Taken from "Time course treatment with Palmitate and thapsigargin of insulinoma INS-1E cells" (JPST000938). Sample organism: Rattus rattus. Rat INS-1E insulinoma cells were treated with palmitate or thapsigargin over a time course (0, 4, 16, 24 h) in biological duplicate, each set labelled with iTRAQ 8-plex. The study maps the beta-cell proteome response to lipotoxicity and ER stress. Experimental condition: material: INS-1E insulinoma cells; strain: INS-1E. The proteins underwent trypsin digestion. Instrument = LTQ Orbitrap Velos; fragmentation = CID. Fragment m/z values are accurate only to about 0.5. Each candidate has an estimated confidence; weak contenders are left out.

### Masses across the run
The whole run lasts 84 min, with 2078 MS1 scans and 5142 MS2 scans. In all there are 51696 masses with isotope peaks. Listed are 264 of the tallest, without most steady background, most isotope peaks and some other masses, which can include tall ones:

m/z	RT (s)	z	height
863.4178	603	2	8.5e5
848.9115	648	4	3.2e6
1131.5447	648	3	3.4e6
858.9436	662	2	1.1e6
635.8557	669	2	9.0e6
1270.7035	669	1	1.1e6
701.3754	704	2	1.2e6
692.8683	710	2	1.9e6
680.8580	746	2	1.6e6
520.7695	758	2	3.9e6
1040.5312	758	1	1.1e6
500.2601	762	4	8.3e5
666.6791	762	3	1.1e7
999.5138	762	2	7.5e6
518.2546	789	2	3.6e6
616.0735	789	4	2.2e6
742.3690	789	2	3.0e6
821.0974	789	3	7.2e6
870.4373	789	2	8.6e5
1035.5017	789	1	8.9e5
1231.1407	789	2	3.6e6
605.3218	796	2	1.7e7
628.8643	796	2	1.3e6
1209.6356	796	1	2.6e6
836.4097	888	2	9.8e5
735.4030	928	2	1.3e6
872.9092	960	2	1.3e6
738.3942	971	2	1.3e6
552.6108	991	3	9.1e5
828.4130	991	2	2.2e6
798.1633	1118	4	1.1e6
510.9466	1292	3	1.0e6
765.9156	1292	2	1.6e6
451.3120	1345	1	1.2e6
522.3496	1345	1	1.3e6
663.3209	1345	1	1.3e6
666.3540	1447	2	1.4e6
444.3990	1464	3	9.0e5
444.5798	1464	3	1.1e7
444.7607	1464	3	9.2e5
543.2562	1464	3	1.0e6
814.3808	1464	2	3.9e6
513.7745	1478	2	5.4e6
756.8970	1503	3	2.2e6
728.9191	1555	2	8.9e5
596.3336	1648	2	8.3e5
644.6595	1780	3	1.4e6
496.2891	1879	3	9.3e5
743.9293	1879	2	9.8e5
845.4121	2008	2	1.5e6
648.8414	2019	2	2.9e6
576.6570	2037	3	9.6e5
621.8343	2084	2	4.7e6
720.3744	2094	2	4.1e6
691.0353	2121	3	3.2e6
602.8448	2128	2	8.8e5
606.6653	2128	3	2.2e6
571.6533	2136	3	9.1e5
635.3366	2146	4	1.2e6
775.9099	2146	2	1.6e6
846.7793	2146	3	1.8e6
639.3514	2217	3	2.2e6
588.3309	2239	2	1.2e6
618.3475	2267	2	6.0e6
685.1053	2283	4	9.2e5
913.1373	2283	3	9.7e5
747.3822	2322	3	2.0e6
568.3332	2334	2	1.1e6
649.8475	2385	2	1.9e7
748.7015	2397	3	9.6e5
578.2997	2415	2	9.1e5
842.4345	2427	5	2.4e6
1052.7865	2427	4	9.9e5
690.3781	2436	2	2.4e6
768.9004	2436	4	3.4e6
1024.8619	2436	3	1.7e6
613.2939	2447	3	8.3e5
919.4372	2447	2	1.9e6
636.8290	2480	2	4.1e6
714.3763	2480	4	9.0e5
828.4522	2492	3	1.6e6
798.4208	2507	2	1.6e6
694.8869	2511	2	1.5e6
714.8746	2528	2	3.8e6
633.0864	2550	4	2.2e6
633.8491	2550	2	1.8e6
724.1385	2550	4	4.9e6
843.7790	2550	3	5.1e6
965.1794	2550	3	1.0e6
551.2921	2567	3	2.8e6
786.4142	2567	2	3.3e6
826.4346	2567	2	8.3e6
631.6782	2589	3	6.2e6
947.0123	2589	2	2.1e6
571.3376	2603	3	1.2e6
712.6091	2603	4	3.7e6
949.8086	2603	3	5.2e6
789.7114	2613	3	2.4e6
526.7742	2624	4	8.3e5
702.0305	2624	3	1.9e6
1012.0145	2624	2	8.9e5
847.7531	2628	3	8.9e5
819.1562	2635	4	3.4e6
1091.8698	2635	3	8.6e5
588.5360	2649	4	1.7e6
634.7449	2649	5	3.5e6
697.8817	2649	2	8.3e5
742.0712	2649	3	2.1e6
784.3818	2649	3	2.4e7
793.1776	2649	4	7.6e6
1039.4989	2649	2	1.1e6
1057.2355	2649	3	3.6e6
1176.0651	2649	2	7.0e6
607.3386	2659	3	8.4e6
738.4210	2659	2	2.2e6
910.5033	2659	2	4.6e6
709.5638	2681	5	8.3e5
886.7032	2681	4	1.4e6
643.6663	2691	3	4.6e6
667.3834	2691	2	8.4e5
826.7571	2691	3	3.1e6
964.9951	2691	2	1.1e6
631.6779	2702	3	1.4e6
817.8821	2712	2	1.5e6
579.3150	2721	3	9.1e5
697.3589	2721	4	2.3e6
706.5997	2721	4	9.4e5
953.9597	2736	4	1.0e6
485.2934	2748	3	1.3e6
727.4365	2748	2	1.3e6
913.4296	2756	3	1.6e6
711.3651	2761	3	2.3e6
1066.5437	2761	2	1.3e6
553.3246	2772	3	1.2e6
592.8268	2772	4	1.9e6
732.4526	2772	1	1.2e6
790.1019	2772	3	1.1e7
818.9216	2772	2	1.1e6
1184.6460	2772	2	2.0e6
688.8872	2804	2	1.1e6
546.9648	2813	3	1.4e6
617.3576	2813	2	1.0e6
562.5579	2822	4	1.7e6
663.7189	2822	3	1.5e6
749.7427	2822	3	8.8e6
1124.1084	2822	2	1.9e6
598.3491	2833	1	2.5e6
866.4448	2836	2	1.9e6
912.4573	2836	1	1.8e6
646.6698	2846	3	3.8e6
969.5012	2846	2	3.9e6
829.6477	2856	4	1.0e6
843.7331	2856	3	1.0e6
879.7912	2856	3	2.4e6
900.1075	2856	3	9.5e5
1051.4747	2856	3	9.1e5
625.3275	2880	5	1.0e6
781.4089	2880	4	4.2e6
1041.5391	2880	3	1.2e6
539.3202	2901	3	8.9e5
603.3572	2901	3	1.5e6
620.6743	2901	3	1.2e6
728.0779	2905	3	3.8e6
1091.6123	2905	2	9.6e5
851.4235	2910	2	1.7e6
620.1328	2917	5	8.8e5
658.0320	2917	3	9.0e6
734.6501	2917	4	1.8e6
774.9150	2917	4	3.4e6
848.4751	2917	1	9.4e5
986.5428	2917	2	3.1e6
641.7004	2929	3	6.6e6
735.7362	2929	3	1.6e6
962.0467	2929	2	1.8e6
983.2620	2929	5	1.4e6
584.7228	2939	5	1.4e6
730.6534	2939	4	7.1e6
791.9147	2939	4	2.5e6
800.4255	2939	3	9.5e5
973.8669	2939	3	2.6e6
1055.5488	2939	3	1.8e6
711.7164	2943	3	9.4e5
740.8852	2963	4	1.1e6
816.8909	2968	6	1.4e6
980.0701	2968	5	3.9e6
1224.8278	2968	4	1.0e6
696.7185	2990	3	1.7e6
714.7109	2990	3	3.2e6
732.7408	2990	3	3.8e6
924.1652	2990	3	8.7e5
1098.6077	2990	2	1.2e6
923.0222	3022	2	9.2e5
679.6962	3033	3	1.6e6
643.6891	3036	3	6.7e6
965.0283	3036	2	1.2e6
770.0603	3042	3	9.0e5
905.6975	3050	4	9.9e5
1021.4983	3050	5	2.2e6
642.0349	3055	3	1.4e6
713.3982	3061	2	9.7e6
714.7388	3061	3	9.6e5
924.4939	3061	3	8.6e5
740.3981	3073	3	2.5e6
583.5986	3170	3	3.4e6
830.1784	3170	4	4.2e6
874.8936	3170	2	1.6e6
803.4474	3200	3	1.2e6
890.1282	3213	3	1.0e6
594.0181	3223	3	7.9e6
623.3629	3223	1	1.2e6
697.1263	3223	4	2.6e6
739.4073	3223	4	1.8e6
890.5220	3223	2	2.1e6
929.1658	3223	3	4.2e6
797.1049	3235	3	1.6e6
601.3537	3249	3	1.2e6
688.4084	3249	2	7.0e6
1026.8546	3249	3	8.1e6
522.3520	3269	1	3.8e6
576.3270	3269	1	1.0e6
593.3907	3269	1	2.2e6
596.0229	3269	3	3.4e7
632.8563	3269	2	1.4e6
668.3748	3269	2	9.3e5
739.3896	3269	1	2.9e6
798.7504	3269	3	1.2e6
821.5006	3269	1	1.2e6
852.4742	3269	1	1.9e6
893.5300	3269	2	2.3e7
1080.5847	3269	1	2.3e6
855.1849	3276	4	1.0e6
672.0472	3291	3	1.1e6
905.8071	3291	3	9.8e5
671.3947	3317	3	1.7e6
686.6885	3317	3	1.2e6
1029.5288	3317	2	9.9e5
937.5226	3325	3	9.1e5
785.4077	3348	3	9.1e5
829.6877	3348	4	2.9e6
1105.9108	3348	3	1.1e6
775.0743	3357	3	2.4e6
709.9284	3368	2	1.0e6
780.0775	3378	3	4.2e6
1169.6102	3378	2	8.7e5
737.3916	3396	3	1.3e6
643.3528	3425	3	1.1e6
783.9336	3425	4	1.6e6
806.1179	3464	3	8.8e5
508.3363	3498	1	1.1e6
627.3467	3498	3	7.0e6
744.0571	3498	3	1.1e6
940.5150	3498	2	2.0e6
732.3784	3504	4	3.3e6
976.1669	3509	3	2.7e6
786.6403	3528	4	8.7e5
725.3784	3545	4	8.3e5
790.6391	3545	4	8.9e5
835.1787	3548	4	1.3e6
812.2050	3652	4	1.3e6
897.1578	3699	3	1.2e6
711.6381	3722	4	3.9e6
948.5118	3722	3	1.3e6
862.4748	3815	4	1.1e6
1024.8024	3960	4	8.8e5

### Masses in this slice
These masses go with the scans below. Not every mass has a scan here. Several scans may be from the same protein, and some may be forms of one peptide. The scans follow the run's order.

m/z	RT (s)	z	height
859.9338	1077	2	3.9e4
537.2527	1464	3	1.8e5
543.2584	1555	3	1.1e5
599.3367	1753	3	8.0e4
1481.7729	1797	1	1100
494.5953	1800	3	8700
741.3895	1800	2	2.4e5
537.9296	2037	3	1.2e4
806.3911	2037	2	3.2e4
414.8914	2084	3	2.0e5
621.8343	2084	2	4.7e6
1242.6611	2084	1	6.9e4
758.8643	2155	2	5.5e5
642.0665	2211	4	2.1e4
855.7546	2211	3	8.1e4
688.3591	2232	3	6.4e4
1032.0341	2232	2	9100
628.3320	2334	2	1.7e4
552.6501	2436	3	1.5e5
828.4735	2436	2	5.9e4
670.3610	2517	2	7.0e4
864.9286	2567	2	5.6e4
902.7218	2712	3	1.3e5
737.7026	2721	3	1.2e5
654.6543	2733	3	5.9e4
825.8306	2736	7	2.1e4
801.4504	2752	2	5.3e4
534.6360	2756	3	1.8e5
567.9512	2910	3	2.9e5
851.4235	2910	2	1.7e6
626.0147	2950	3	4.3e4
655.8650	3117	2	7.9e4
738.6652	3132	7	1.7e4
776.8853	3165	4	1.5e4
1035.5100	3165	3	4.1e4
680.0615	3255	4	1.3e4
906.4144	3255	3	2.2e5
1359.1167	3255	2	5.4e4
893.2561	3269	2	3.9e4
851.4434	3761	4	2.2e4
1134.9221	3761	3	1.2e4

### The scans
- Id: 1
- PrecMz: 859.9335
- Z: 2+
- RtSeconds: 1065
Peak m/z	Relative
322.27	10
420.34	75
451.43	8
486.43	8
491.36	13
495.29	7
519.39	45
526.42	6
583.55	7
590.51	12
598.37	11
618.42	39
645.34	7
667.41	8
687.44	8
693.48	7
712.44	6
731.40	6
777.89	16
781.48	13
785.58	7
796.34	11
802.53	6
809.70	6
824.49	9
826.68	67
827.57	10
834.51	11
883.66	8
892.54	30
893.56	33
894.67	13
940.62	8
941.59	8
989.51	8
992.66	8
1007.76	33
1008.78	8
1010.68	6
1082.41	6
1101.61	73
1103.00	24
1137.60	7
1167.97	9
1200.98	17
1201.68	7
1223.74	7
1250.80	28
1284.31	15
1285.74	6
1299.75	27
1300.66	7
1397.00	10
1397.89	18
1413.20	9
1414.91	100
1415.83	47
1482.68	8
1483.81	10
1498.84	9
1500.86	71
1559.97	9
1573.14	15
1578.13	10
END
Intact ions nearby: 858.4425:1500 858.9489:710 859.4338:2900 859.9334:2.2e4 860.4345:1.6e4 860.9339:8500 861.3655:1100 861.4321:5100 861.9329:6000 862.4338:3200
Top candidate: [iTRAQ8plex]-DVVC[Carbamidomethyl]DNC[Carbamidomethyl]TK[iTRAQ8plex] (secure)
From: Ubiquitin carboxyl-terminal hydrolase 30 (Usp30, D3ZPG5, Rattus norvegicus)
Peak labels:
- b1, 420.34
- y1, 451.43
- a2, 491.36
- b2, 519.39
- a3, 590.51
- b3, 618.42
- y3, 712.44
- y4, 826.68
- y4 iso1, 827.57
- b5, 893.56
- b5 iso1, 894.67
- b6-H2O, 989.51
- b6, 1007.76
- b6 iso1, 1008.78
- y6, 1101.61
- y8, 1299.75
- y8 iso1, 1300.66

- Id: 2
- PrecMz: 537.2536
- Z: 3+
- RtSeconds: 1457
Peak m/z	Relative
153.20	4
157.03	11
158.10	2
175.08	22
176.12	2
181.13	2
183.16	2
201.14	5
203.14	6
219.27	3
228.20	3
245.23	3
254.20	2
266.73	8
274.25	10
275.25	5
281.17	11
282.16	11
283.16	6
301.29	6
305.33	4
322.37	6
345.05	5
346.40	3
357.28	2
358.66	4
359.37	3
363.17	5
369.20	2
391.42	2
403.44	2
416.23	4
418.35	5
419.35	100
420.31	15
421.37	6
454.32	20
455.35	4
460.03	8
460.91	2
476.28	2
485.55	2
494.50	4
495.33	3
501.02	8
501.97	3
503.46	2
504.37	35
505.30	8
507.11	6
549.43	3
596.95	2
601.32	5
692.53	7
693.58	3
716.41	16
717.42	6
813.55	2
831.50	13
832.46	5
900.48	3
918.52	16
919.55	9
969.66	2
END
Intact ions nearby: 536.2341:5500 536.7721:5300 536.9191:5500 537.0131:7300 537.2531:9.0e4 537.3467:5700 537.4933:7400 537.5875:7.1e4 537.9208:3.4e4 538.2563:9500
Top candidate: [iTRAQ8plex]-NLC[Carbamidomethyl]SDDT[Dehydrated]PM[Oxidation]VR (favoured); [iTRAQ8plex]-NLC[Carbamidomethyl]SDDT[Dehydrated]P[Oxidation]MVR (outside chance)
From: Protein phosphatase 2 scaffold subunit A alpha (Ppp2r1a, A0ABK0M661, Rattus norvegicus)
Peak labels for the first candidate:
- y1, 175.08
- b2(2+), 266.73
- y2, 274.25
- y5(2+), 301.29
- a1, 391.42
- b1, 419.35
- b1 iso1, 420.31
- a2, 504.37
- y5, 601.32
- b3, 692.53
- b3 iso1, 693.58
- y6, 716.41
- y6 iso1, 717.42
- y7, 831.50
- y7 iso1, 832.46
- y8, 918.52
- y8 iso1, 919.55

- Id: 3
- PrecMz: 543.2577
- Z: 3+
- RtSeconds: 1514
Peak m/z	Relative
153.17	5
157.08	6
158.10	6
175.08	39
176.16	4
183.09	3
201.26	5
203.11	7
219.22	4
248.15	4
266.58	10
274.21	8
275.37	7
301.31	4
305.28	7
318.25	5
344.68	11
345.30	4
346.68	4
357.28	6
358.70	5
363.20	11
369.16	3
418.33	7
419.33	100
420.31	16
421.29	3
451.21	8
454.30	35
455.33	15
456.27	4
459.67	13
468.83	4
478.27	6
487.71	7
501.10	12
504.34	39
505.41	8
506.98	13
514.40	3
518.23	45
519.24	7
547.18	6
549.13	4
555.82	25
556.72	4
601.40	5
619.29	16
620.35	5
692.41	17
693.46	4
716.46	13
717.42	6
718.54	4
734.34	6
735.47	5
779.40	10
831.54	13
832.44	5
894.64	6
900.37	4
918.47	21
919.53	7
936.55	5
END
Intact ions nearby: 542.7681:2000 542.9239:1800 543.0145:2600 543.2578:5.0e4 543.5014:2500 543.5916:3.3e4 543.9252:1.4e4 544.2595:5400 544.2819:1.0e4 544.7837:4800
Top candidate: [iTRAQ8plex]-NLC[Carbamidomethyl]SDDTPM[Oxidation]VR (probable)
From: Protein phosphatase 2 scaffold subunit A alpha (Ppp2r1a, A0ABK0M661, Rattus norvegicus)
Peak labels:
- y1-H2O, 157.08
- y1, 175.08
- y2, 274.21
- b1, 419.33
- b1 iso1, 420.31
- y8-H2O(2+), 459.67
- y8(2+), 468.83
- a2, 504.34
- b2-H2O, 514.40
- y4, 518.23
- y4 iso1, 519.24
- b7(2+), 555.82
- y5, 619.29
- y5 iso1, 620.35
- b3, 692.41
- b3 iso1, 693.46
- y6, 734.34
- b4, 779.40
- y8, 936.55

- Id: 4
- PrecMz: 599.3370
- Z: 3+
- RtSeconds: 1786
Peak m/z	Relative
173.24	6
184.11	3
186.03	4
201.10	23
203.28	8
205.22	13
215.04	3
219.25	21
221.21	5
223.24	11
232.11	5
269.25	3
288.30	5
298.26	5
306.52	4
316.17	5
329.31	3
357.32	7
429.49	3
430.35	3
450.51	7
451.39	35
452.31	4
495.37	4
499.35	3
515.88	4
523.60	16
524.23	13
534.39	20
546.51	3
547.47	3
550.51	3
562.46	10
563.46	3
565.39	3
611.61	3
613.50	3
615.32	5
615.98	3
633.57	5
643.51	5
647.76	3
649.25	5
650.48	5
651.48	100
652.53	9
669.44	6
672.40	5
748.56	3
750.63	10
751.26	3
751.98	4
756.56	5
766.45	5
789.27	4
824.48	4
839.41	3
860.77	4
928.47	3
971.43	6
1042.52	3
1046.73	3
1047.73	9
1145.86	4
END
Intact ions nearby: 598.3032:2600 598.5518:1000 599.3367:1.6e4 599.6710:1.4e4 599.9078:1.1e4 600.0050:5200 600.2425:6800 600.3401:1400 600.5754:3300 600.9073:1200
Top candidate: [iTRAQ8plex]-EQERQAVAEK[iTRAQ8plex] (uncertain); [Acetyl]-ADAEK[iTRAQ8plex]NAVAEK[iTRAQ8plex] (outside chance)
Peak labels for the first candidate:
- y1, 451.39
- y1 iso1, 452.31
- b6(2+), 523.60
- a2, 534.39
- b2 or y2-H2O, 562.46
- y3-H2O, 633.57
- y3, 651.48
- y3 iso1, 652.53
- y4, 750.63
- b6, 1046.73
- b7, 1145.86

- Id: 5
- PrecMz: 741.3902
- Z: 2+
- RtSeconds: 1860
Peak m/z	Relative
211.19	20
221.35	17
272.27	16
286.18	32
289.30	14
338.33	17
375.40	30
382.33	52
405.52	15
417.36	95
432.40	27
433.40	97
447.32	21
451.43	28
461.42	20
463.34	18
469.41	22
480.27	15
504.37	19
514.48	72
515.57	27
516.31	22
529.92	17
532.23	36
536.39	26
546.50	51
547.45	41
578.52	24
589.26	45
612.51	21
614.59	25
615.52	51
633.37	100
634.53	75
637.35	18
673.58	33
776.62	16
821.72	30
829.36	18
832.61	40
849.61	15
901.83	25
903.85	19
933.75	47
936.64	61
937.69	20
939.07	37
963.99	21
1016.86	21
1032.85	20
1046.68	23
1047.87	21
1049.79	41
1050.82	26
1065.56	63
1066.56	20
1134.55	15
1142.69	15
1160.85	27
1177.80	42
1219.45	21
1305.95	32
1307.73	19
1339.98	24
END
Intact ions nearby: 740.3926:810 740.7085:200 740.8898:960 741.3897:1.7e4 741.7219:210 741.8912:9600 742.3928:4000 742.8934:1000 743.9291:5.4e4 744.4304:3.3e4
Top candidate: [iTRAQ8plex]-QLSSETDLER (secure)
From: Wolframin ER transmembrane glycoprotein (Wfs1, E9PT53, Rattus norvegicus)
Peak labels:
- a1, 405.52
- y3, 417.36
- b1, 433.40
- y4, 532.23
- b2, 546.50
- b3-H2O, 615.52
- y5, 633.37
- b5 or y7, 849.61
- y8, 936.64
- y8 iso1, 937.69
- y9, 1049.79
- y9 iso1, 1050.82
- b7, 1065.56
- b7 iso1, 1066.56
- b8-H2O, 1160.85
- b9, 1307.73

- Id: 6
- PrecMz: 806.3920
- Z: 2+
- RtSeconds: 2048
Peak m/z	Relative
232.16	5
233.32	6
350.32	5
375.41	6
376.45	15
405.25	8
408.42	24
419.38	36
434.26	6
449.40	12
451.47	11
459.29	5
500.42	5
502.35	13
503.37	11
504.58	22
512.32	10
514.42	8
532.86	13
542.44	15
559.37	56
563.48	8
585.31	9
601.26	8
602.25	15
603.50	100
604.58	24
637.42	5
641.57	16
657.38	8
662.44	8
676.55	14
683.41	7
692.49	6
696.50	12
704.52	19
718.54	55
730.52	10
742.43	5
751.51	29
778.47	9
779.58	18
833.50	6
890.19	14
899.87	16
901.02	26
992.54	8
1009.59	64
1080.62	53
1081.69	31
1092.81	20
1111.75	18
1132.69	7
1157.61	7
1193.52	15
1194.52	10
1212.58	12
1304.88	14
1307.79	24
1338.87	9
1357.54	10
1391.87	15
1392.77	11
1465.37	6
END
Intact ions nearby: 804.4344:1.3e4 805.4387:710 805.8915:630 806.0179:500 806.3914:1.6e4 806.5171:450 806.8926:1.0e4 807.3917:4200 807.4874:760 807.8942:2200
Relative to scan 3, this peptide measures about 15.98 Da lighter. Recurring here: scan 3's b1, b3 and b4. Moved by the same mass: that scan's y4 to 502.35, y5 to 603.50, y6 to 718.54.
Top candidate: [iTRAQ8plex]-NLC[Carbamidomethyl]SDDTPMVR (secure)
From: Protein phosphatase 2 scaffold subunit A alpha (Ppp2r1a, A0ABK0M661, Rattus norvegicus)
Peak labels:
- y3, 405.25
- b1, 419.38
- y4, 502.35
- a2, 504.58
- b2-H2O, 514.42
- y5, 603.50
- y5 iso1, 604.58
- b3, 692.49
- y6, 718.54
- a4, 751.51
- b4, 779.58
- y7, 833.50
- b6-NH3, 992.54
- b6, 1009.59
- y9, 1080.62
- y9 iso1, 1081.69
- b9, 1338.87

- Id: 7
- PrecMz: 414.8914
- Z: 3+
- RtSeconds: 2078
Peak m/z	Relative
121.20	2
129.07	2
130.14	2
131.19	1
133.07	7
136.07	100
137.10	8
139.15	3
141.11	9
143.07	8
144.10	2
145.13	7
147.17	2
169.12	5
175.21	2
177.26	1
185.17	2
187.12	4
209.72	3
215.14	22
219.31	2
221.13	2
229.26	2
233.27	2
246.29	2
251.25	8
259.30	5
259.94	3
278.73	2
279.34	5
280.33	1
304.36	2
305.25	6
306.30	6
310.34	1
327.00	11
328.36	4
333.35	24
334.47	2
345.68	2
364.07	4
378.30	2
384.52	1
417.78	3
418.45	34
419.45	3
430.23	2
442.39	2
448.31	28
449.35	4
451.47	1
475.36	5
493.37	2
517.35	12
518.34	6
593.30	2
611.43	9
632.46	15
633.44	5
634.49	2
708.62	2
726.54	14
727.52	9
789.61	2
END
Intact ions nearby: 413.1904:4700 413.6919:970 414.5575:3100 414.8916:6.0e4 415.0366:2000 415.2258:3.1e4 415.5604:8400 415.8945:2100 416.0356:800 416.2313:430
Top candidate: [iTRAQ8plex]-LVDYDSAR (secure)
From: Amphiphysin (Amph, O08838, Rattus norvegicus) (or a close relative)
Peak labels:
- imm. Y, 136.07
- y2-NH3, 229.26
- y2, 246.29
- y5(2+), 306.30
- y3, 333.35
- b1, 418.45
- b1 iso1, 419.45
- y4, 448.31
- y4 iso1, 449.35
- b2, 517.35
- b2 iso1, 518.34
- y5, 611.43
- b3, 632.46
- b3 iso1, 633.44
- y6, 726.54

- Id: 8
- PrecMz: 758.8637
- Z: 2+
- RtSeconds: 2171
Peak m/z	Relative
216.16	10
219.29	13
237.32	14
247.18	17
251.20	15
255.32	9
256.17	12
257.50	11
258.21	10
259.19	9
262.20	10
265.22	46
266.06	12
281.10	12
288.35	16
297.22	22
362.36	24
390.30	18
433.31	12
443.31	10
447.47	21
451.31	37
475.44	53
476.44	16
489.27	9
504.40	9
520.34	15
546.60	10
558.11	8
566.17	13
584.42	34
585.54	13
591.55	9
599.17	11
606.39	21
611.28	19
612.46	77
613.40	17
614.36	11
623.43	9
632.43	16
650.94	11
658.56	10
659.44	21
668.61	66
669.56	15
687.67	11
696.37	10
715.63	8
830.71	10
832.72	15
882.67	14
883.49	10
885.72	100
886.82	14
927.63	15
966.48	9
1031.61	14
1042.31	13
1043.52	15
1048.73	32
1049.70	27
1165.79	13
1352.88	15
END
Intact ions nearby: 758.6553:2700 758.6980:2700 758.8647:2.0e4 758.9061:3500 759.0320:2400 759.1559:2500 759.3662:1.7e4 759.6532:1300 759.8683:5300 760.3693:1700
Top candidate: [iTRAQ8plex]-GLHGTDYTADY (secure)
From: Importin-13 (Ipo13, A0A9K3Y899, Rattus norvegicus)
Peak labels:
- y2, 297.22
- b1, 362.36
- a2, 447.47
- y4-H2O, 451.31
- b2, 475.44
- b2 iso1, 476.44
- a3, 584.42
- b3, 612.46
- b3 iso1, 613.40
- y5, 632.43
- b10(2+), 668.61
- b4, 669.56
- b6, 885.72
- b6 iso1, 886.82
- b7, 1048.73
- b7 iso1, 1049.70

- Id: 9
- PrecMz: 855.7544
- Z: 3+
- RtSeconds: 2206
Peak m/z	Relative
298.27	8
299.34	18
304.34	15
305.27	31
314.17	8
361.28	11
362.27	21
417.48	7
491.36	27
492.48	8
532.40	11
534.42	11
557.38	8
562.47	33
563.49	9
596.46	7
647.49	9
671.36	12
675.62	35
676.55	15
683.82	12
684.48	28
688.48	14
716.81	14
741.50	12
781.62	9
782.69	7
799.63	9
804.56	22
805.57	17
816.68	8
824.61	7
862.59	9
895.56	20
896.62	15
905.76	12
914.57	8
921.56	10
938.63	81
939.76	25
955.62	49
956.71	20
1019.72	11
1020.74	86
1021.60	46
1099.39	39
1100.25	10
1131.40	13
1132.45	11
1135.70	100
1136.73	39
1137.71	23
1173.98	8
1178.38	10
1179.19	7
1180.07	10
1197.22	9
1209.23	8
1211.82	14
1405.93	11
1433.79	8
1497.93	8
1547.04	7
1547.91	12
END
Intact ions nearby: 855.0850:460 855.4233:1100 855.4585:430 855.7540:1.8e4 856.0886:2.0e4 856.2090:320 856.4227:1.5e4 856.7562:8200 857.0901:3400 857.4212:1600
Top candidate: [iTRAQ8plex]-GEAIETDDTM[Oxidation]GGIPAVNGRGER (secure)
From: Phosphatidylinositol 4-phosphate 5-kinase type-1 gamma (Pip5k1c, Q5I6B8, Rattus norvegicus)
Peak labels:
- y2, 304.34
- y3, 361.28
- b1, 362.27
- b2, 491.36
- b2 iso1, 492.48
- a3, 534.42
- y5-NH3, 557.38
- b3, 562.47
- a4, 647.49
- y6-NH3, 671.36
- b4, 675.62
- b4 iso1, 676.55
- y6, 688.48
- b5, 804.56
- b6, 905.76
- y9-NH3, 938.63
- y9, 955.62
- y9 iso1, 956.71
- b7, 1020.74
- b7 iso1, 1021.60
- b8, 1135.70
- b8 iso1, 1136.73
- b12, 1497.93

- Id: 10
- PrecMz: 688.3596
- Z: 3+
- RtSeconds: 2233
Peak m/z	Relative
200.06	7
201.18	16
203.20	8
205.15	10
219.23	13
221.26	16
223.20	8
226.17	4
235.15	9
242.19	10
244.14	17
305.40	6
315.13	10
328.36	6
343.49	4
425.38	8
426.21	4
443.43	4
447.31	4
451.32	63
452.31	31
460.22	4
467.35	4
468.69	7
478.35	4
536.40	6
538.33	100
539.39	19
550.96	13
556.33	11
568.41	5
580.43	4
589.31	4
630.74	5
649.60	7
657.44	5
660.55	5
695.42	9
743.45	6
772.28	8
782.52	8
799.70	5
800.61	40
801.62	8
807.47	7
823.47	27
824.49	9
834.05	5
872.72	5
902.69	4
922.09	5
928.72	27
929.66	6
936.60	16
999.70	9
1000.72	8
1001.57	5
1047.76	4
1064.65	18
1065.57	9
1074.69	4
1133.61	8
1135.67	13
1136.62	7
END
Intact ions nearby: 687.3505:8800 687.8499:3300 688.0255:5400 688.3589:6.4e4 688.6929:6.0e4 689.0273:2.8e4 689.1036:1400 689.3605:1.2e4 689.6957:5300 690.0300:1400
Top candidate: [iTRAQ8plex]-M[Oxidation]QDQLQAQDFSK[iTRAQ8plex] (secure)
From: EH domain-containing protein 3 (Ehd3, Q8R491, Rattus norvegicus)
Peak labels:
- y3(2+), 343.49
- y1, 451.32
- y2, 538.33
- y2 iso1, 539.39
- b7(2+), 568.41
- b2, 580.43
- b3, 695.42
- y4-H2O, 782.52
- y4, 800.61
- y4 iso1, 801.62
- b4, 823.47
- b4 iso1, 824.49
- y5, 928.72
- y5 iso1, 929.66
- b5, 936.60
- y6, 999.70
- b6, 1064.65
- b6 iso1, 1065.57
- b7, 1135.67
- b7 iso1, 1136.62

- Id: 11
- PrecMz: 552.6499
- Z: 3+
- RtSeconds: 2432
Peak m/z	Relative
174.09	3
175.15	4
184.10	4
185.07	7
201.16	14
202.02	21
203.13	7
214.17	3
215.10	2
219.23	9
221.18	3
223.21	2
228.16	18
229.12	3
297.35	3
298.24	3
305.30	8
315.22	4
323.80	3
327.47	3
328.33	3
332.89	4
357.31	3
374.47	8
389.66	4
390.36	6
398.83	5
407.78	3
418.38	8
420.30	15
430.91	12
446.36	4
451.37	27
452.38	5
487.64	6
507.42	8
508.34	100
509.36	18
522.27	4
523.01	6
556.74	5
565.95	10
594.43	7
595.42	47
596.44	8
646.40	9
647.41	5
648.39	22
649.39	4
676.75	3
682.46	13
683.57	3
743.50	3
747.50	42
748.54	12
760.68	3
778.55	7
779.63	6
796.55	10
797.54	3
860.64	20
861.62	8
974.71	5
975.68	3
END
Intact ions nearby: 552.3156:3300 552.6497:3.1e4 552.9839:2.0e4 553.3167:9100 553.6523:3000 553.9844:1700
Top candidate: [iTRAQ8plex]-DIDVLNSSGK[iTRAQ8plex] (secure)
From: SWI/SNF related, matrix associated, actin dependent regulator of chromatin, subfamily a, member 1 (Smarca1, A0A8I5YCJ3, Rattus norvegicus)
Peak labels:
- y5(2+), 398.83
- b1, 420.30
- b5(2+), 430.91
- y1, 451.37
- y1 iso1, 452.38
- y2, 508.34
- y2 iso1, 509.36
- b8-H2O(2+), 565.95
- y3, 595.42
- y3 iso1, 596.44
- b3, 648.39
- b3 iso1, 649.39
- y4, 682.46
- y4 iso1, 683.57
- b4, 747.50
- b4 iso1, 748.54
- y5, 796.55
- y5 iso1, 797.54
- b5, 860.64
- b5 iso1, 861.62
- b6, 974.71
- b6 iso1, 975.68

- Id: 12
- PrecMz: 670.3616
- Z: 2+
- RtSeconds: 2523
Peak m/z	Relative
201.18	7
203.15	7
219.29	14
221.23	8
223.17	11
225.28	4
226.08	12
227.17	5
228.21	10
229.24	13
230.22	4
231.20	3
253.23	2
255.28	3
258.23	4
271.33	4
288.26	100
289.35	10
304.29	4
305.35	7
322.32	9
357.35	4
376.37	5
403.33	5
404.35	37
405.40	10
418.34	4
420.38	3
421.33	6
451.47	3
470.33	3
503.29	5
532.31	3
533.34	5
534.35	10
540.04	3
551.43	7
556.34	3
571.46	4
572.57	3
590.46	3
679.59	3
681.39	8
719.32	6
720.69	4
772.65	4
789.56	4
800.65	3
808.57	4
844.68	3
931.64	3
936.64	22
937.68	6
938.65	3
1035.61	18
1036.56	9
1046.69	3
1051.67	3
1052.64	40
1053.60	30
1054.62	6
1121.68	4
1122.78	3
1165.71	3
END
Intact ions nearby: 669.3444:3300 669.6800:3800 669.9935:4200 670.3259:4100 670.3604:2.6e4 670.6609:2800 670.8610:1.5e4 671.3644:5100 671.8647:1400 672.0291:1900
Top candidate: [iTRAQ8plex]-VFQEEDLR (secure)
From: Exportin-4 (Xpo4, A0ABK0LER7, Rattus norvegicus)
Peak labels:
- y2-NH3, 271.33
- y2, 288.26
- y5-H2O(2+), 322.32
- a1, 376.37
- y3, 403.33
- b1, 404.35
- b1 iso1, 405.40
- y4, 532.31
- b2-H2O, 533.34
- b2, 551.43
- b3, 679.59
- y6, 789.56
- b4, 808.57
- y7, 936.64
- b6-NH3, 1035.61
- b6-NH3 iso1, 1036.56
- b6, 1052.64
- b6 iso1, 1053.60
- b7, 1165.71

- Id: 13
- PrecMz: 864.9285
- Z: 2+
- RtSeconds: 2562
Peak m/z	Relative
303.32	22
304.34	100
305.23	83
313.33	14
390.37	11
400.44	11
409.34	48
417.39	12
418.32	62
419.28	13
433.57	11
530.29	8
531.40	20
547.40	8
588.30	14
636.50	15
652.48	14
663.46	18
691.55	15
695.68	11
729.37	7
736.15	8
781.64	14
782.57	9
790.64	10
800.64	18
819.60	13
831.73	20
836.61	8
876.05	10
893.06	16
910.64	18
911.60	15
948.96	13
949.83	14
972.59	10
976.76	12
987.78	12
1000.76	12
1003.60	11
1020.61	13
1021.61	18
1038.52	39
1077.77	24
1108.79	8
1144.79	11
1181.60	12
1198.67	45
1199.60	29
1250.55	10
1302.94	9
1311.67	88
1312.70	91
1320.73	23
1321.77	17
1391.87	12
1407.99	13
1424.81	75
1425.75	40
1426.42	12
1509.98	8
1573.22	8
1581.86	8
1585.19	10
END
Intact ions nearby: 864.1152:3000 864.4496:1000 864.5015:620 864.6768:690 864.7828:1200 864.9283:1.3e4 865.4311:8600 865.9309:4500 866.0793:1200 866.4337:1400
Top candidate: [iTRAQ8plex]-ILC[Carbamidomethyl]QEEQDAYR (secure)
From: Lys-63-specific deubiquitinase BRCC36 (Brcc3, B2RYM5, Rattus norvegicus)
Peak labels:
- a1, 390.37
- y3, 409.34
- b1, 418.32
- b1 iso1, 419.28
- b2, 531.40
- y5, 652.48
- a3, 663.46
- b3, 691.55
- y6, 781.64
- y6 iso1, 782.57
- b4, 819.60
- y7, 910.64
- y8-H2O, 1020.61
- y8-NH3, 1021.61
- y8, 1038.52
- b6, 1077.77
- y9-NH3, 1181.60
- y9, 1198.67
- y9 iso1, 1199.60
- y10, 1311.67
- y10 iso1, 1312.70
- b8, 1320.73
- b8 iso1, 1321.77
- b9, 1391.87

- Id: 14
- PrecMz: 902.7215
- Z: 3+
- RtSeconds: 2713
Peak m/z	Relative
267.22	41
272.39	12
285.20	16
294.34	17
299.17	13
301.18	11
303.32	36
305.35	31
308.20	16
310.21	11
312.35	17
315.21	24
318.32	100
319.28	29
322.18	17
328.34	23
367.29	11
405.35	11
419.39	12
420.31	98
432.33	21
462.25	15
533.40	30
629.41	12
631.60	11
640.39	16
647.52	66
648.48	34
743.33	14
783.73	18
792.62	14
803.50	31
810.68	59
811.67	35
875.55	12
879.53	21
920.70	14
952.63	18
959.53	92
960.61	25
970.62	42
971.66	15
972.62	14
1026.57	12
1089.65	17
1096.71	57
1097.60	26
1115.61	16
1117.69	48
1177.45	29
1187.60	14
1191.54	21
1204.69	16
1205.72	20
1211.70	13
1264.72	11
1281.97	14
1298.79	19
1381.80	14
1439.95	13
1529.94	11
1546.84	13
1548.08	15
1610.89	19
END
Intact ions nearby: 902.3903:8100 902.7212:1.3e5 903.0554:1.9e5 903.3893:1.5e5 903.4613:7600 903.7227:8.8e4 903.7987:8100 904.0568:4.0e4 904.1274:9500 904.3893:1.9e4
Top candidate: [iTRAQ8plex]-DLNYC[Carbamidomethyl]FSGM[Oxidation]SDHRYGDGGSTF (secure)
From: Heterogeneous nuclear ribonucleoprotein H (Hnrnph1, Q8VHV7, Rattus norvegicus)
Peak labels:
- y2, 267.22
- b1, 420.31
- b2, 533.40
- b8(2+), 631.60
- y7, 640.39
- b3, 647.52
- b3 iso1, 648.48
- b4-H2O, 792.62
- y8, 803.50
- b4, 810.68
- b4 iso1, 811.67
- b5-H2O or b13(2+), 952.63
- y9, 959.53
- y9 iso1, 960.61
- b5, 970.62
- b5 iso1, 971.66
- a6, 1089.65
- y10, 1096.71
- y10 iso1, 1097.60
- b6, 1117.69
- b18(2+), 1177.45
- b7-NH3, 1187.60
- b7, 1204.69
- y11, 1211.70
- y12, 1298.79
- b11, 1610.89

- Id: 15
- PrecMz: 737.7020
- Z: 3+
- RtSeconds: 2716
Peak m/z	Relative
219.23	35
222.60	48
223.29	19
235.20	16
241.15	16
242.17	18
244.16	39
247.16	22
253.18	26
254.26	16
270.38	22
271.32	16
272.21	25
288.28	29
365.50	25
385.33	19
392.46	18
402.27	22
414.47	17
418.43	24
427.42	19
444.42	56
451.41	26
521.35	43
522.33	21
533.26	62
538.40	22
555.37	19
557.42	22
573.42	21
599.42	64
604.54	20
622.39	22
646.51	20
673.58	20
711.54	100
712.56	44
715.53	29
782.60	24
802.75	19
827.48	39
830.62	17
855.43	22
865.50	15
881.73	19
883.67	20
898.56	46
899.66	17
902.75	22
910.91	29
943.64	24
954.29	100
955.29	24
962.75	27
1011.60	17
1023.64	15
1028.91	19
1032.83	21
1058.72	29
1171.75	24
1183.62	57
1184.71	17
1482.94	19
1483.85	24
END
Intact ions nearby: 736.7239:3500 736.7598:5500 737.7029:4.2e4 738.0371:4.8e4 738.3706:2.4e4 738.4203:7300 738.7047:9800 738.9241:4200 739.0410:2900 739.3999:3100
Top candidate: [iTRAQ8plex]-SETC[Carbamidomethyl]TGQDLADLGDRLR (secure)
From: SPARC/osteonectin, cwcv and kazal like domains proteoglycan 2 (Spock2, A0ABK0M3A9, Rattus norvegicus)
Peak labels:
- y3(2+), 222.60
- y2, 288.28
- y6(2+), 365.50
- b1, 392.46
- y3-NH3, 427.42
- y3, 444.42
- b2, 521.35
- y5-NH3, 599.42
- b3, 622.39
- y6-H2O, 711.54
- y6-H2O iso1, 712.56
- y13(2+), 715.53
- b4, 782.60
- b5-H2O, 865.50
- b5, 883.67
- y16(2+), 910.91
- b15(2+), 962.75
- b8, 1183.62
- b8 iso1, 1184.71

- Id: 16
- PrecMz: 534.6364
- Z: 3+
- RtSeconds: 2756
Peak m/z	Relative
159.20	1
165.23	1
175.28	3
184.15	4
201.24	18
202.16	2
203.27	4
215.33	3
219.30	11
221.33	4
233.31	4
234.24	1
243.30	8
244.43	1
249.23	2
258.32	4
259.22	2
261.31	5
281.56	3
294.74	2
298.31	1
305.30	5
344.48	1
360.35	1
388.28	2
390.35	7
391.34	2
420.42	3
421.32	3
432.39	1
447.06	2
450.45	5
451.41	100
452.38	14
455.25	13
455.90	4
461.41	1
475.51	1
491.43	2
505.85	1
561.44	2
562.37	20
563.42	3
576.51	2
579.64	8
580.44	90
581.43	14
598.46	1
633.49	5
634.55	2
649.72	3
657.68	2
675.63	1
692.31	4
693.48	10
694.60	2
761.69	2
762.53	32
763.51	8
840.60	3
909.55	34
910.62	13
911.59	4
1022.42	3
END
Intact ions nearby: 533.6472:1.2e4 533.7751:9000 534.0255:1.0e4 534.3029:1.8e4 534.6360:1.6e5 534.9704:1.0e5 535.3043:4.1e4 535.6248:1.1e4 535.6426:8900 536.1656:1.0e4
Top candidate: [iTRAQ8plex]-DAAAEFLEK[iTRAQ8plex] (secure)
From: Kelch-like protein 25 (Klhl25, Q4KLM4, Rattus norvegicus)
Peak labels:
- b1, 420.42
- y1, 451.41
- y1 iso1, 452.38
- b6(2+), 455.25
- b2, 491.43
- b3, 562.37
- b8(2+), 576.51
- y2, 580.44
- y2 iso1, 581.43
- b4, 633.49
- b4 iso1, 634.55
- y3, 693.48
- y3 iso1, 694.60
- b5, 762.53
- b5 iso1, 763.51
- y4, 840.60
- b6, 909.55
- b6 iso1, 910.62

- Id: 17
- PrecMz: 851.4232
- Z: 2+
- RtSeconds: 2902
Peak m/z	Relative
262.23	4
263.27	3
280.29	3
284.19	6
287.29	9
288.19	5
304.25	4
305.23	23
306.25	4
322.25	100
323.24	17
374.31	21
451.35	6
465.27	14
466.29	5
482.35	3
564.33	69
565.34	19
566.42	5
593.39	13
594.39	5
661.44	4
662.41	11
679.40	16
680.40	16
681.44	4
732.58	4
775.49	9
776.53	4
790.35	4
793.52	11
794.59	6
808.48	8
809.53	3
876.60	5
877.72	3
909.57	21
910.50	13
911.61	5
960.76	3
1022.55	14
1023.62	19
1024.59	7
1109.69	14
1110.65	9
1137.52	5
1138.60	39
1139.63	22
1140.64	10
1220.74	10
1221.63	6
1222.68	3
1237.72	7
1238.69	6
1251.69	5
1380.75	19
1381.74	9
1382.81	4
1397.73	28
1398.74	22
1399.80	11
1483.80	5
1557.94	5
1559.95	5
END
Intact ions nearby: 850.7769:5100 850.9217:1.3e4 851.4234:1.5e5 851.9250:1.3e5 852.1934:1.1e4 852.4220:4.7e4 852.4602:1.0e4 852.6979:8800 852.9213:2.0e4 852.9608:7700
Top candidate: [iTRAQ8plex]-C[Carbamidomethyl]QSLTEDLEFR (secure)
From: Lamin-B1 (Lmnb1, P70615, Rattus norvegicus)
Peak labels:
- y2-H2O, 304.25
- y2-NH3, 305.23
- y2, 322.25
- y3, 451.35
- b1, 465.27
- b1 iso1, 466.29
- y4, 564.33
- b2, 593.39
- b2 iso1, 594.39
- y5-H2O, 661.44
- b3-H2O or y5-NH3, 662.41
- y5, 679.40
- b3, 680.40
- b3 iso1, 681.44
- b4-H2O, 775.49
- y6-H2O, 790.35
- b4, 793.52
- b4 iso1, 794.59
- y6, 808.48
- y6 iso1, 809.53
- b5-H2O, 876.60
- b5-H2O iso1, 877.72
- y7, 909.57
- y7 iso1, 910.50
- y8, 1022.55
- b6, 1023.62
- b6 iso1, 1024.59
- y9, 1109.69
- y9 iso1, 1110.65
- b7, 1138.60
- b7 iso1, 1139.63
- y10-NH3, 1220.74
- y10-NH3 iso1, 1221.63
- y10, 1237.72
- y10 iso1, 1238.69
- b8, 1251.69
- b9, 1380.75
- b9 iso1, 1381.74

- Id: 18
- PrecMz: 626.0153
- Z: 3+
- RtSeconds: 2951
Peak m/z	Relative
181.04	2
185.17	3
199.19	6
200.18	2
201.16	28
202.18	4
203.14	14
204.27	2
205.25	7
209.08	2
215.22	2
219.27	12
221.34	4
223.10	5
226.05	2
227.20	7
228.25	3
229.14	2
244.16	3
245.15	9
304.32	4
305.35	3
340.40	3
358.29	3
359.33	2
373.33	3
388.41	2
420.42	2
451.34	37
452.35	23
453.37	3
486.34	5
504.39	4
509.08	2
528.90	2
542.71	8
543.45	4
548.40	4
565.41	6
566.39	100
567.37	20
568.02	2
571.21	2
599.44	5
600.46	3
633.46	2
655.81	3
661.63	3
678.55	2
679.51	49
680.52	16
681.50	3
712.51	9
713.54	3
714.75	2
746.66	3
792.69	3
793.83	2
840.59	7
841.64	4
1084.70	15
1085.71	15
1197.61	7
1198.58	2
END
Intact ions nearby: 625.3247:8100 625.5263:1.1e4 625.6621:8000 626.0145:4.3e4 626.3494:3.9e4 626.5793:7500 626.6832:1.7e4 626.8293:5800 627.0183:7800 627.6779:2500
Top candidate: [iTRAQ8plex]-LVC[Carbamidomethyl]DEIYN[Deamidated]IK[iTRAQ8plex] (outside chance); [iTRAQ8plex]-LVC[Carbamidomethyl]DEIYIN[Deamidated]K[iTRAQ8plex] (outside chance)
From: eIF-2-alpha kinase GCN2 (Eif2ak4, D4A7V9, Rattus norvegicus), if the peptide is right
Peak labels for the first candidate:
- y3(2+), 340.40
- y1, 451.34
- y6(2+), 542.71
- b7(2+), 599.44
- y3, 679.51
- y6, 1084.70
- b7, 1197.61
- b7 iso1, 1198.58

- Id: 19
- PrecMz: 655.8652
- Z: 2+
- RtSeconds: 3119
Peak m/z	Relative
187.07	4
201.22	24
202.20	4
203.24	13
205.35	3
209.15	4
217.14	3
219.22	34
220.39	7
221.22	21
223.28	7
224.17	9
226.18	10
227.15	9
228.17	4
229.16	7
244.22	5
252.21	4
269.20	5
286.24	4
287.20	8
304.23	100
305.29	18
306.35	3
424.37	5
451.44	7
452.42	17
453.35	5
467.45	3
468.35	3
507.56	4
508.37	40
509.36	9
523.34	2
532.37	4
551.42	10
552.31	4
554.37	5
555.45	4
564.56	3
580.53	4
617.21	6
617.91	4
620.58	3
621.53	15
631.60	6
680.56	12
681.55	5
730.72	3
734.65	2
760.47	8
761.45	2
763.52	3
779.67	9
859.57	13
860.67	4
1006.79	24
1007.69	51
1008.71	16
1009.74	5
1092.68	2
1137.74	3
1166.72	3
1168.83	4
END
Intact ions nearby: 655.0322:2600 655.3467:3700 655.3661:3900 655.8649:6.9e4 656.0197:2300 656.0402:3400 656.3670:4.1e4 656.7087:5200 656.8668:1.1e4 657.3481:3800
Top candidate: [iTRAQ8plex]-FVEVLDER (secure)
From: Small G protein signaling modulator 3 (Sgsm3, Q6P6R7, Rattus norvegicus)
Peak labels:
- y2-H2O, 286.24
- y2-NH3, 287.20
- y2, 304.23
- a1, 424.37
- b1, 452.42
- b1 iso1, 453.35
- y4, 532.37
- b2, 551.42
- b2 iso1, 552.31
- y5, 631.60
- b3, 680.56
- b3 iso1, 681.55
- y6, 760.47
- y6 iso1, 761.45
- b4, 779.67
- y7, 859.57
- y7 iso1, 860.67
- b6, 1007.69
- b6 iso1, 1008.71

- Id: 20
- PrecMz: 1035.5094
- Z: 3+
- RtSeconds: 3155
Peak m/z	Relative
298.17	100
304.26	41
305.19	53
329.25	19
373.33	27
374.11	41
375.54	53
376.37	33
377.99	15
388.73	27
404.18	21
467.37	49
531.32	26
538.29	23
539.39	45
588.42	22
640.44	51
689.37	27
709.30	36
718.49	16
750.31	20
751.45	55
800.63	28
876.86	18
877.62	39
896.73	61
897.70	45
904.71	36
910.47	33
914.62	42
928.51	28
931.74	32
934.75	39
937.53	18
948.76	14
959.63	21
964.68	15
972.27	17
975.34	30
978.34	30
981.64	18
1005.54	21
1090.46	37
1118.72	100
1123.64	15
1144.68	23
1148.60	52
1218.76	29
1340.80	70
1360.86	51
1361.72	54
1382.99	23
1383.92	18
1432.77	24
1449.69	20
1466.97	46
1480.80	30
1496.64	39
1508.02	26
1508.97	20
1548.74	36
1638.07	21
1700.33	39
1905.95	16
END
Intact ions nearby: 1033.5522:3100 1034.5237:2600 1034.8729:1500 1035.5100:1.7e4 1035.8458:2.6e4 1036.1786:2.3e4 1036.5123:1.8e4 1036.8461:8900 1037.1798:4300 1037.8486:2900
Top candidate: [iTRAQ8plex]-TNQQTAGLEIM[Oxidation]EQM[Oxidation]ALLQETAYER (probable)
From: Conserved oligomeric Golgi complex subunit 6 (Cog6, Q68FP9, Rattus norvegicus)
Peak labels:
- y2, 304.26
- y3, 467.37
- y4, 538.29
- y6-NH3, 751.45
- b5, 877.62
- y7, 896.73
- y7 iso1, 897.70
- b6, 948.76
- b7, 1005.54
- b8, 1118.72
- y11, 1340.80
- b10, 1360.86
- b10 iso1, 1361.72
- b11, 1508.02
- b11 iso1, 1508.97

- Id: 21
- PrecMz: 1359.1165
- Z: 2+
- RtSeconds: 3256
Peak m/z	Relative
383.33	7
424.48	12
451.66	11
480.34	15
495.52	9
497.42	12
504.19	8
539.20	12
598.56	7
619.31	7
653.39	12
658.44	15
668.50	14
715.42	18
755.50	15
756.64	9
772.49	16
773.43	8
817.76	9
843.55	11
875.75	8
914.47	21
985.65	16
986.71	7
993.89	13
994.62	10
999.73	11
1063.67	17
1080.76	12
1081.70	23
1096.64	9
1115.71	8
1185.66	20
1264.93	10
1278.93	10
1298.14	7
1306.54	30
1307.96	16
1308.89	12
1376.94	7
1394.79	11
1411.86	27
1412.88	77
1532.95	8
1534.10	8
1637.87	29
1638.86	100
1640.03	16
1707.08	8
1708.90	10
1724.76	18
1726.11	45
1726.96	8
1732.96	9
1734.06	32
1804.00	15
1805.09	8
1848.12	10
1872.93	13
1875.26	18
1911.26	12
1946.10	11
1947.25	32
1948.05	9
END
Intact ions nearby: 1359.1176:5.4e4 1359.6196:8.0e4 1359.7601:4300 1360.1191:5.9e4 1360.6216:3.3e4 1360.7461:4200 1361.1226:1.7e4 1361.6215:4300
Top candidate: [iTRAQ8plex]-FSFC[Carbamidomethyl]FSPEPEAEAAAGPGPC[Carbamidomethyl]ER (probable)
From: Sequestosome-1 (Sqstm1, O08623, Rattus norvegicus)
Peak labels:
- a1, 424.48
- a3, 658.44
- b3-H2O, 668.50
- y6, 715.42
- y7-NH3, 755.50
- y7-NH3 iso1, 756.64
- y7, 772.49
- y7 iso1, 773.43
- y8, 843.55
- y9, 914.47
- y10, 985.65
- y10 iso1, 986.71
- b6, 1080.76
- y11-H2O, 1096.64
- y12, 1185.66
- b8, 1306.54
- y14-NH3, 1394.79
- y14, 1411.86
- b10, 1532.95
- b10 iso1, 1534.10
- y16, 1637.87
- y17, 1724.76
- b12, 1732.96
- b13, 1804.00
- b13 iso1, 1805.09
- b15, 1946.10

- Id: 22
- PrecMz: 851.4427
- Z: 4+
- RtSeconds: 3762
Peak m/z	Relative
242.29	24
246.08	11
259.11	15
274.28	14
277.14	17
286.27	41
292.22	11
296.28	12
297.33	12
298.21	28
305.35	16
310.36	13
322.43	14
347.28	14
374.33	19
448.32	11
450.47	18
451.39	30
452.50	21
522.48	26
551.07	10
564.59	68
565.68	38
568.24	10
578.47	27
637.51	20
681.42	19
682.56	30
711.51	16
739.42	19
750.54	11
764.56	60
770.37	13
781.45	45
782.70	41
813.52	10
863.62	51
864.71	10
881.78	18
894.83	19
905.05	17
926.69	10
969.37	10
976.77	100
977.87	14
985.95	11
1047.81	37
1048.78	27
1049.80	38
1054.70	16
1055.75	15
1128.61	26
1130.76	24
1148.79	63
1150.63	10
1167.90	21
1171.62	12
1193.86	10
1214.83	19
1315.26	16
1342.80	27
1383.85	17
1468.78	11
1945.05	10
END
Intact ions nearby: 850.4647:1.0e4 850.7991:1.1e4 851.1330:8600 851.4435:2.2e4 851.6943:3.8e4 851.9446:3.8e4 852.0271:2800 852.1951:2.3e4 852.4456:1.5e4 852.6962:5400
Top candidate: [iTRAQ8plex]-LC[Carbamidomethyl]GEVLATPTENEEIQFLC[Carbamidomethyl]IVC[Carbamidomethyl]AK[iTRAQ8plex] (secure)
From: FHF complex subunit HOOK interacting protein 2A (Fhip2a, D4A3I5, Rattus norvegicus)
Peak labels:
- y1, 451.39
- y2, 522.48
- b2, 578.47
- y3, 682.56
- b4, 764.56
- y4, 781.45
- b5, 863.62
- b5 iso1, 864.71
- y5, 894.83
- b6, 976.77
- b6 iso1, 977.87
- b7, 1047.81
- b7 iso1, 1048.78
- y6, 1054.70
- b8-H2O, 1130.76
- b8, 1148.79
- y7, 1167.90

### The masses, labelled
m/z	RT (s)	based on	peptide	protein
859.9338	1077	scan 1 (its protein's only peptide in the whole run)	[iTRAQ8plex]-DVVC[Carbamidomethyl]DNC[Carbamidomethyl]TK[iTRAQ8plex]	Usp30 (rests on one peptide)
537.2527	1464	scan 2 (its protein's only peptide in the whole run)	[iTRAQ8plex]-NLC[Carbamidomethyl]SDDT[Dehydrated]PM[Oxidation]VR (site uncertain)	Ppp2r1a (rests on one peptide)
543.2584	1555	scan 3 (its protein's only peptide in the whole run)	[iTRAQ8plex]-NLC[Carbamidomethyl]SDDTPM[Oxidation]VR	Ppp2r1a (rests on one peptide)
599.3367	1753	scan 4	[iTRAQ8plex]-EQERQAVAEK[iTRAQ8plex] (only a guess)	-
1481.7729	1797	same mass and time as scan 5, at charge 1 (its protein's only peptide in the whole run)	[iTRAQ8plex]-QLSSETDLER	Wfs1 (rests on one peptide)
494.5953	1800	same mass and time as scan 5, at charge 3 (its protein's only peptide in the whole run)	[iTRAQ8plex]-QLSSETDLER	Wfs1 (rests on one peptide)
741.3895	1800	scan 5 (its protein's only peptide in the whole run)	[iTRAQ8plex]-QLSSETDLER	Wfs1 (rests on one peptide)
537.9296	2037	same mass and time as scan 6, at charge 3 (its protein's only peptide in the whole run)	[iTRAQ8plex]-NLC[Carbamidomethyl]SDDTPMVR	Ppp2r1a (rests on one peptide)
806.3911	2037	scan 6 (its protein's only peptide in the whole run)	[iTRAQ8plex]-NLC[Carbamidomethyl]SDDTPMVR	Ppp2r1a (rests on one peptide)
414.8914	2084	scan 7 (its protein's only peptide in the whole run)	[iTRAQ8plex]-LVDYDSAR	Amph (or a close relative) (rests on one peptide)
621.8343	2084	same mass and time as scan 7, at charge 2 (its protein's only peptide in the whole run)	[iTRAQ8plex]-LVDYDSAR	Amph (or a close relative) (rests on one peptide)
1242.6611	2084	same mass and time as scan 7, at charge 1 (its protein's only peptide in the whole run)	[iTRAQ8plex]-LVDYDSAR	Amph (or a close relative) (rests on one peptide)
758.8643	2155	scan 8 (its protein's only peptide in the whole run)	[iTRAQ8plex]-GLHGTDYTADY	Ipo13 (rests on one peptide)
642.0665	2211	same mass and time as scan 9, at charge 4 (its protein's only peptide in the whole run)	[iTRAQ8plex]-GEAIETDDTM[Oxidation]GGIPAVNGRGER	Pip5k1c (rests on one peptide)
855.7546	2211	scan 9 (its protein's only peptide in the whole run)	[iTRAQ8plex]-GEAIETDDTM[Oxidation]GGIPAVNGRGER	Pip5k1c (rests on one peptide)
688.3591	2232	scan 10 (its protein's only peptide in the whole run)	[iTRAQ8plex]-M[Oxidation]QDQLQAQDFSK[iTRAQ8plex]	Ehd3 (rests on one peptide)
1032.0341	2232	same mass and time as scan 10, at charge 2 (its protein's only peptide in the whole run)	[iTRAQ8plex]-M[Oxidation]QDQLQAQDFSK[iTRAQ8plex]	Ehd3 (rests on one peptide)
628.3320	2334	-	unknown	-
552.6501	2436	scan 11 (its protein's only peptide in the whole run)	[iTRAQ8plex]-DIDVLNSSGK[iTRAQ8plex]	Smarca1 (rests on one peptide)
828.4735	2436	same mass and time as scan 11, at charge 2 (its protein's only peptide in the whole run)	[iTRAQ8plex]-DIDVLNSSGK[iTRAQ8plex]	Smarca1 (rests on one peptide)
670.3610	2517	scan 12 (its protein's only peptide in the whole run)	[iTRAQ8plex]-VFQEEDLR	Xpo4 (rests on one peptide)
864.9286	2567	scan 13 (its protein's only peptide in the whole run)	[iTRAQ8plex]-ILC[Carbamidomethyl]QEEQDAYR	Brcc3 (rests on one peptide)
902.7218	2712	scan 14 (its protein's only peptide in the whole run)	[iTRAQ8plex]-DLNYC[Carbamidomethyl]FSGM[Oxidation]SDHRYGDGGSTF	Hnrnph1 (rests on one peptide)
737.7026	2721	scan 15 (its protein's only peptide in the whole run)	[iTRAQ8plex]-SETC[Carbamidomethyl]TGQDLADLGDRLR	Spock2 (rests on one peptide)
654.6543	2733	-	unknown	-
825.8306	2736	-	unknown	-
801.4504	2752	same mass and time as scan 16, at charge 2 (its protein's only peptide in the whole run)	[iTRAQ8plex]-DAAAEFLEK[iTRAQ8plex]	Klhl25 (rests on one peptide)
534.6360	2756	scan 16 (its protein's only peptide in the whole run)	[iTRAQ8plex]-DAAAEFLEK[iTRAQ8plex]	Klhl25 (rests on one peptide)
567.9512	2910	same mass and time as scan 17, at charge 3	[iTRAQ8plex]-C[Carbamidomethyl]QSLTEDLEFR	Lmnb1
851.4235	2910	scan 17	[iTRAQ8plex]-C[Carbamidomethyl]QSLTEDLEFR	Lmnb1
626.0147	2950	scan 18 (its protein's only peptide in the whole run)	[iTRAQ8plex]-LVC[Carbamidomethyl]DEIYN[Deamidated]IK[iTRAQ8plex] (only a guess)	Eif2ak4, if the peptide is right (rests on one peptide)
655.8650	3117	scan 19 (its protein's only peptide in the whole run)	[iTRAQ8plex]-FVEVLDER	Sgsm3 (rests on one peptide)
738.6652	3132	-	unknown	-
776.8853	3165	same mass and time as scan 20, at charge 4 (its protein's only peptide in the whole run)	[iTRAQ8plex]-TNQQTAGLEIM[Oxidation]EQM[Oxidation]ALLQETAYER	Cog6 (rests on one peptide)
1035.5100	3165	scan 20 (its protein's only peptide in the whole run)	[iTRAQ8plex]-TNQQTAGLEIM[Oxidation]EQM[Oxidation]ALLQETAYER	Cog6 (rests on one peptide)
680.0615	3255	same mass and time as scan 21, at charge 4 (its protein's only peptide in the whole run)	[iTRAQ8plex]-FSFC[Carbamidomethyl]FSPEPEAEAAAGPGPC[Carbamidomethyl]ER	Sqstm1 (rests on one peptide)
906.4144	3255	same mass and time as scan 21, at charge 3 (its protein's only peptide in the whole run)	[iTRAQ8plex]-FSFC[Carbamidomethyl]FSPEPEAEAAAGPGPC[Carbamidomethyl]ER	Sqstm1 (rests on one peptide)
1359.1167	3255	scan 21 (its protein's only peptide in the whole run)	[iTRAQ8plex]-FSFC[Carbamidomethyl]FSPEPEAEAAAGPGPC[Carbamidomethyl]ER	Sqstm1 (rests on one peptide)
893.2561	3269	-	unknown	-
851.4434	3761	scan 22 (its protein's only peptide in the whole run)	[iTRAQ8plex]-LC[Carbamidomethyl]GEVLATPTENEEIQFLC[Carbamidomethyl]IVC[Carbamidomethyl]AK[iTRAQ8plex]	Fhip2a (rests on one peptide)
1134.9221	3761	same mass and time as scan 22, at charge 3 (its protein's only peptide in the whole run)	[iTRAQ8plex]-LC[Carbamidomethyl]GEVLATPTENEEIQFLC[Carbamidomethyl]IVC[Carbamidomethyl]AK[iTRAQ8plex]	Fhip2a (rests on one peptide)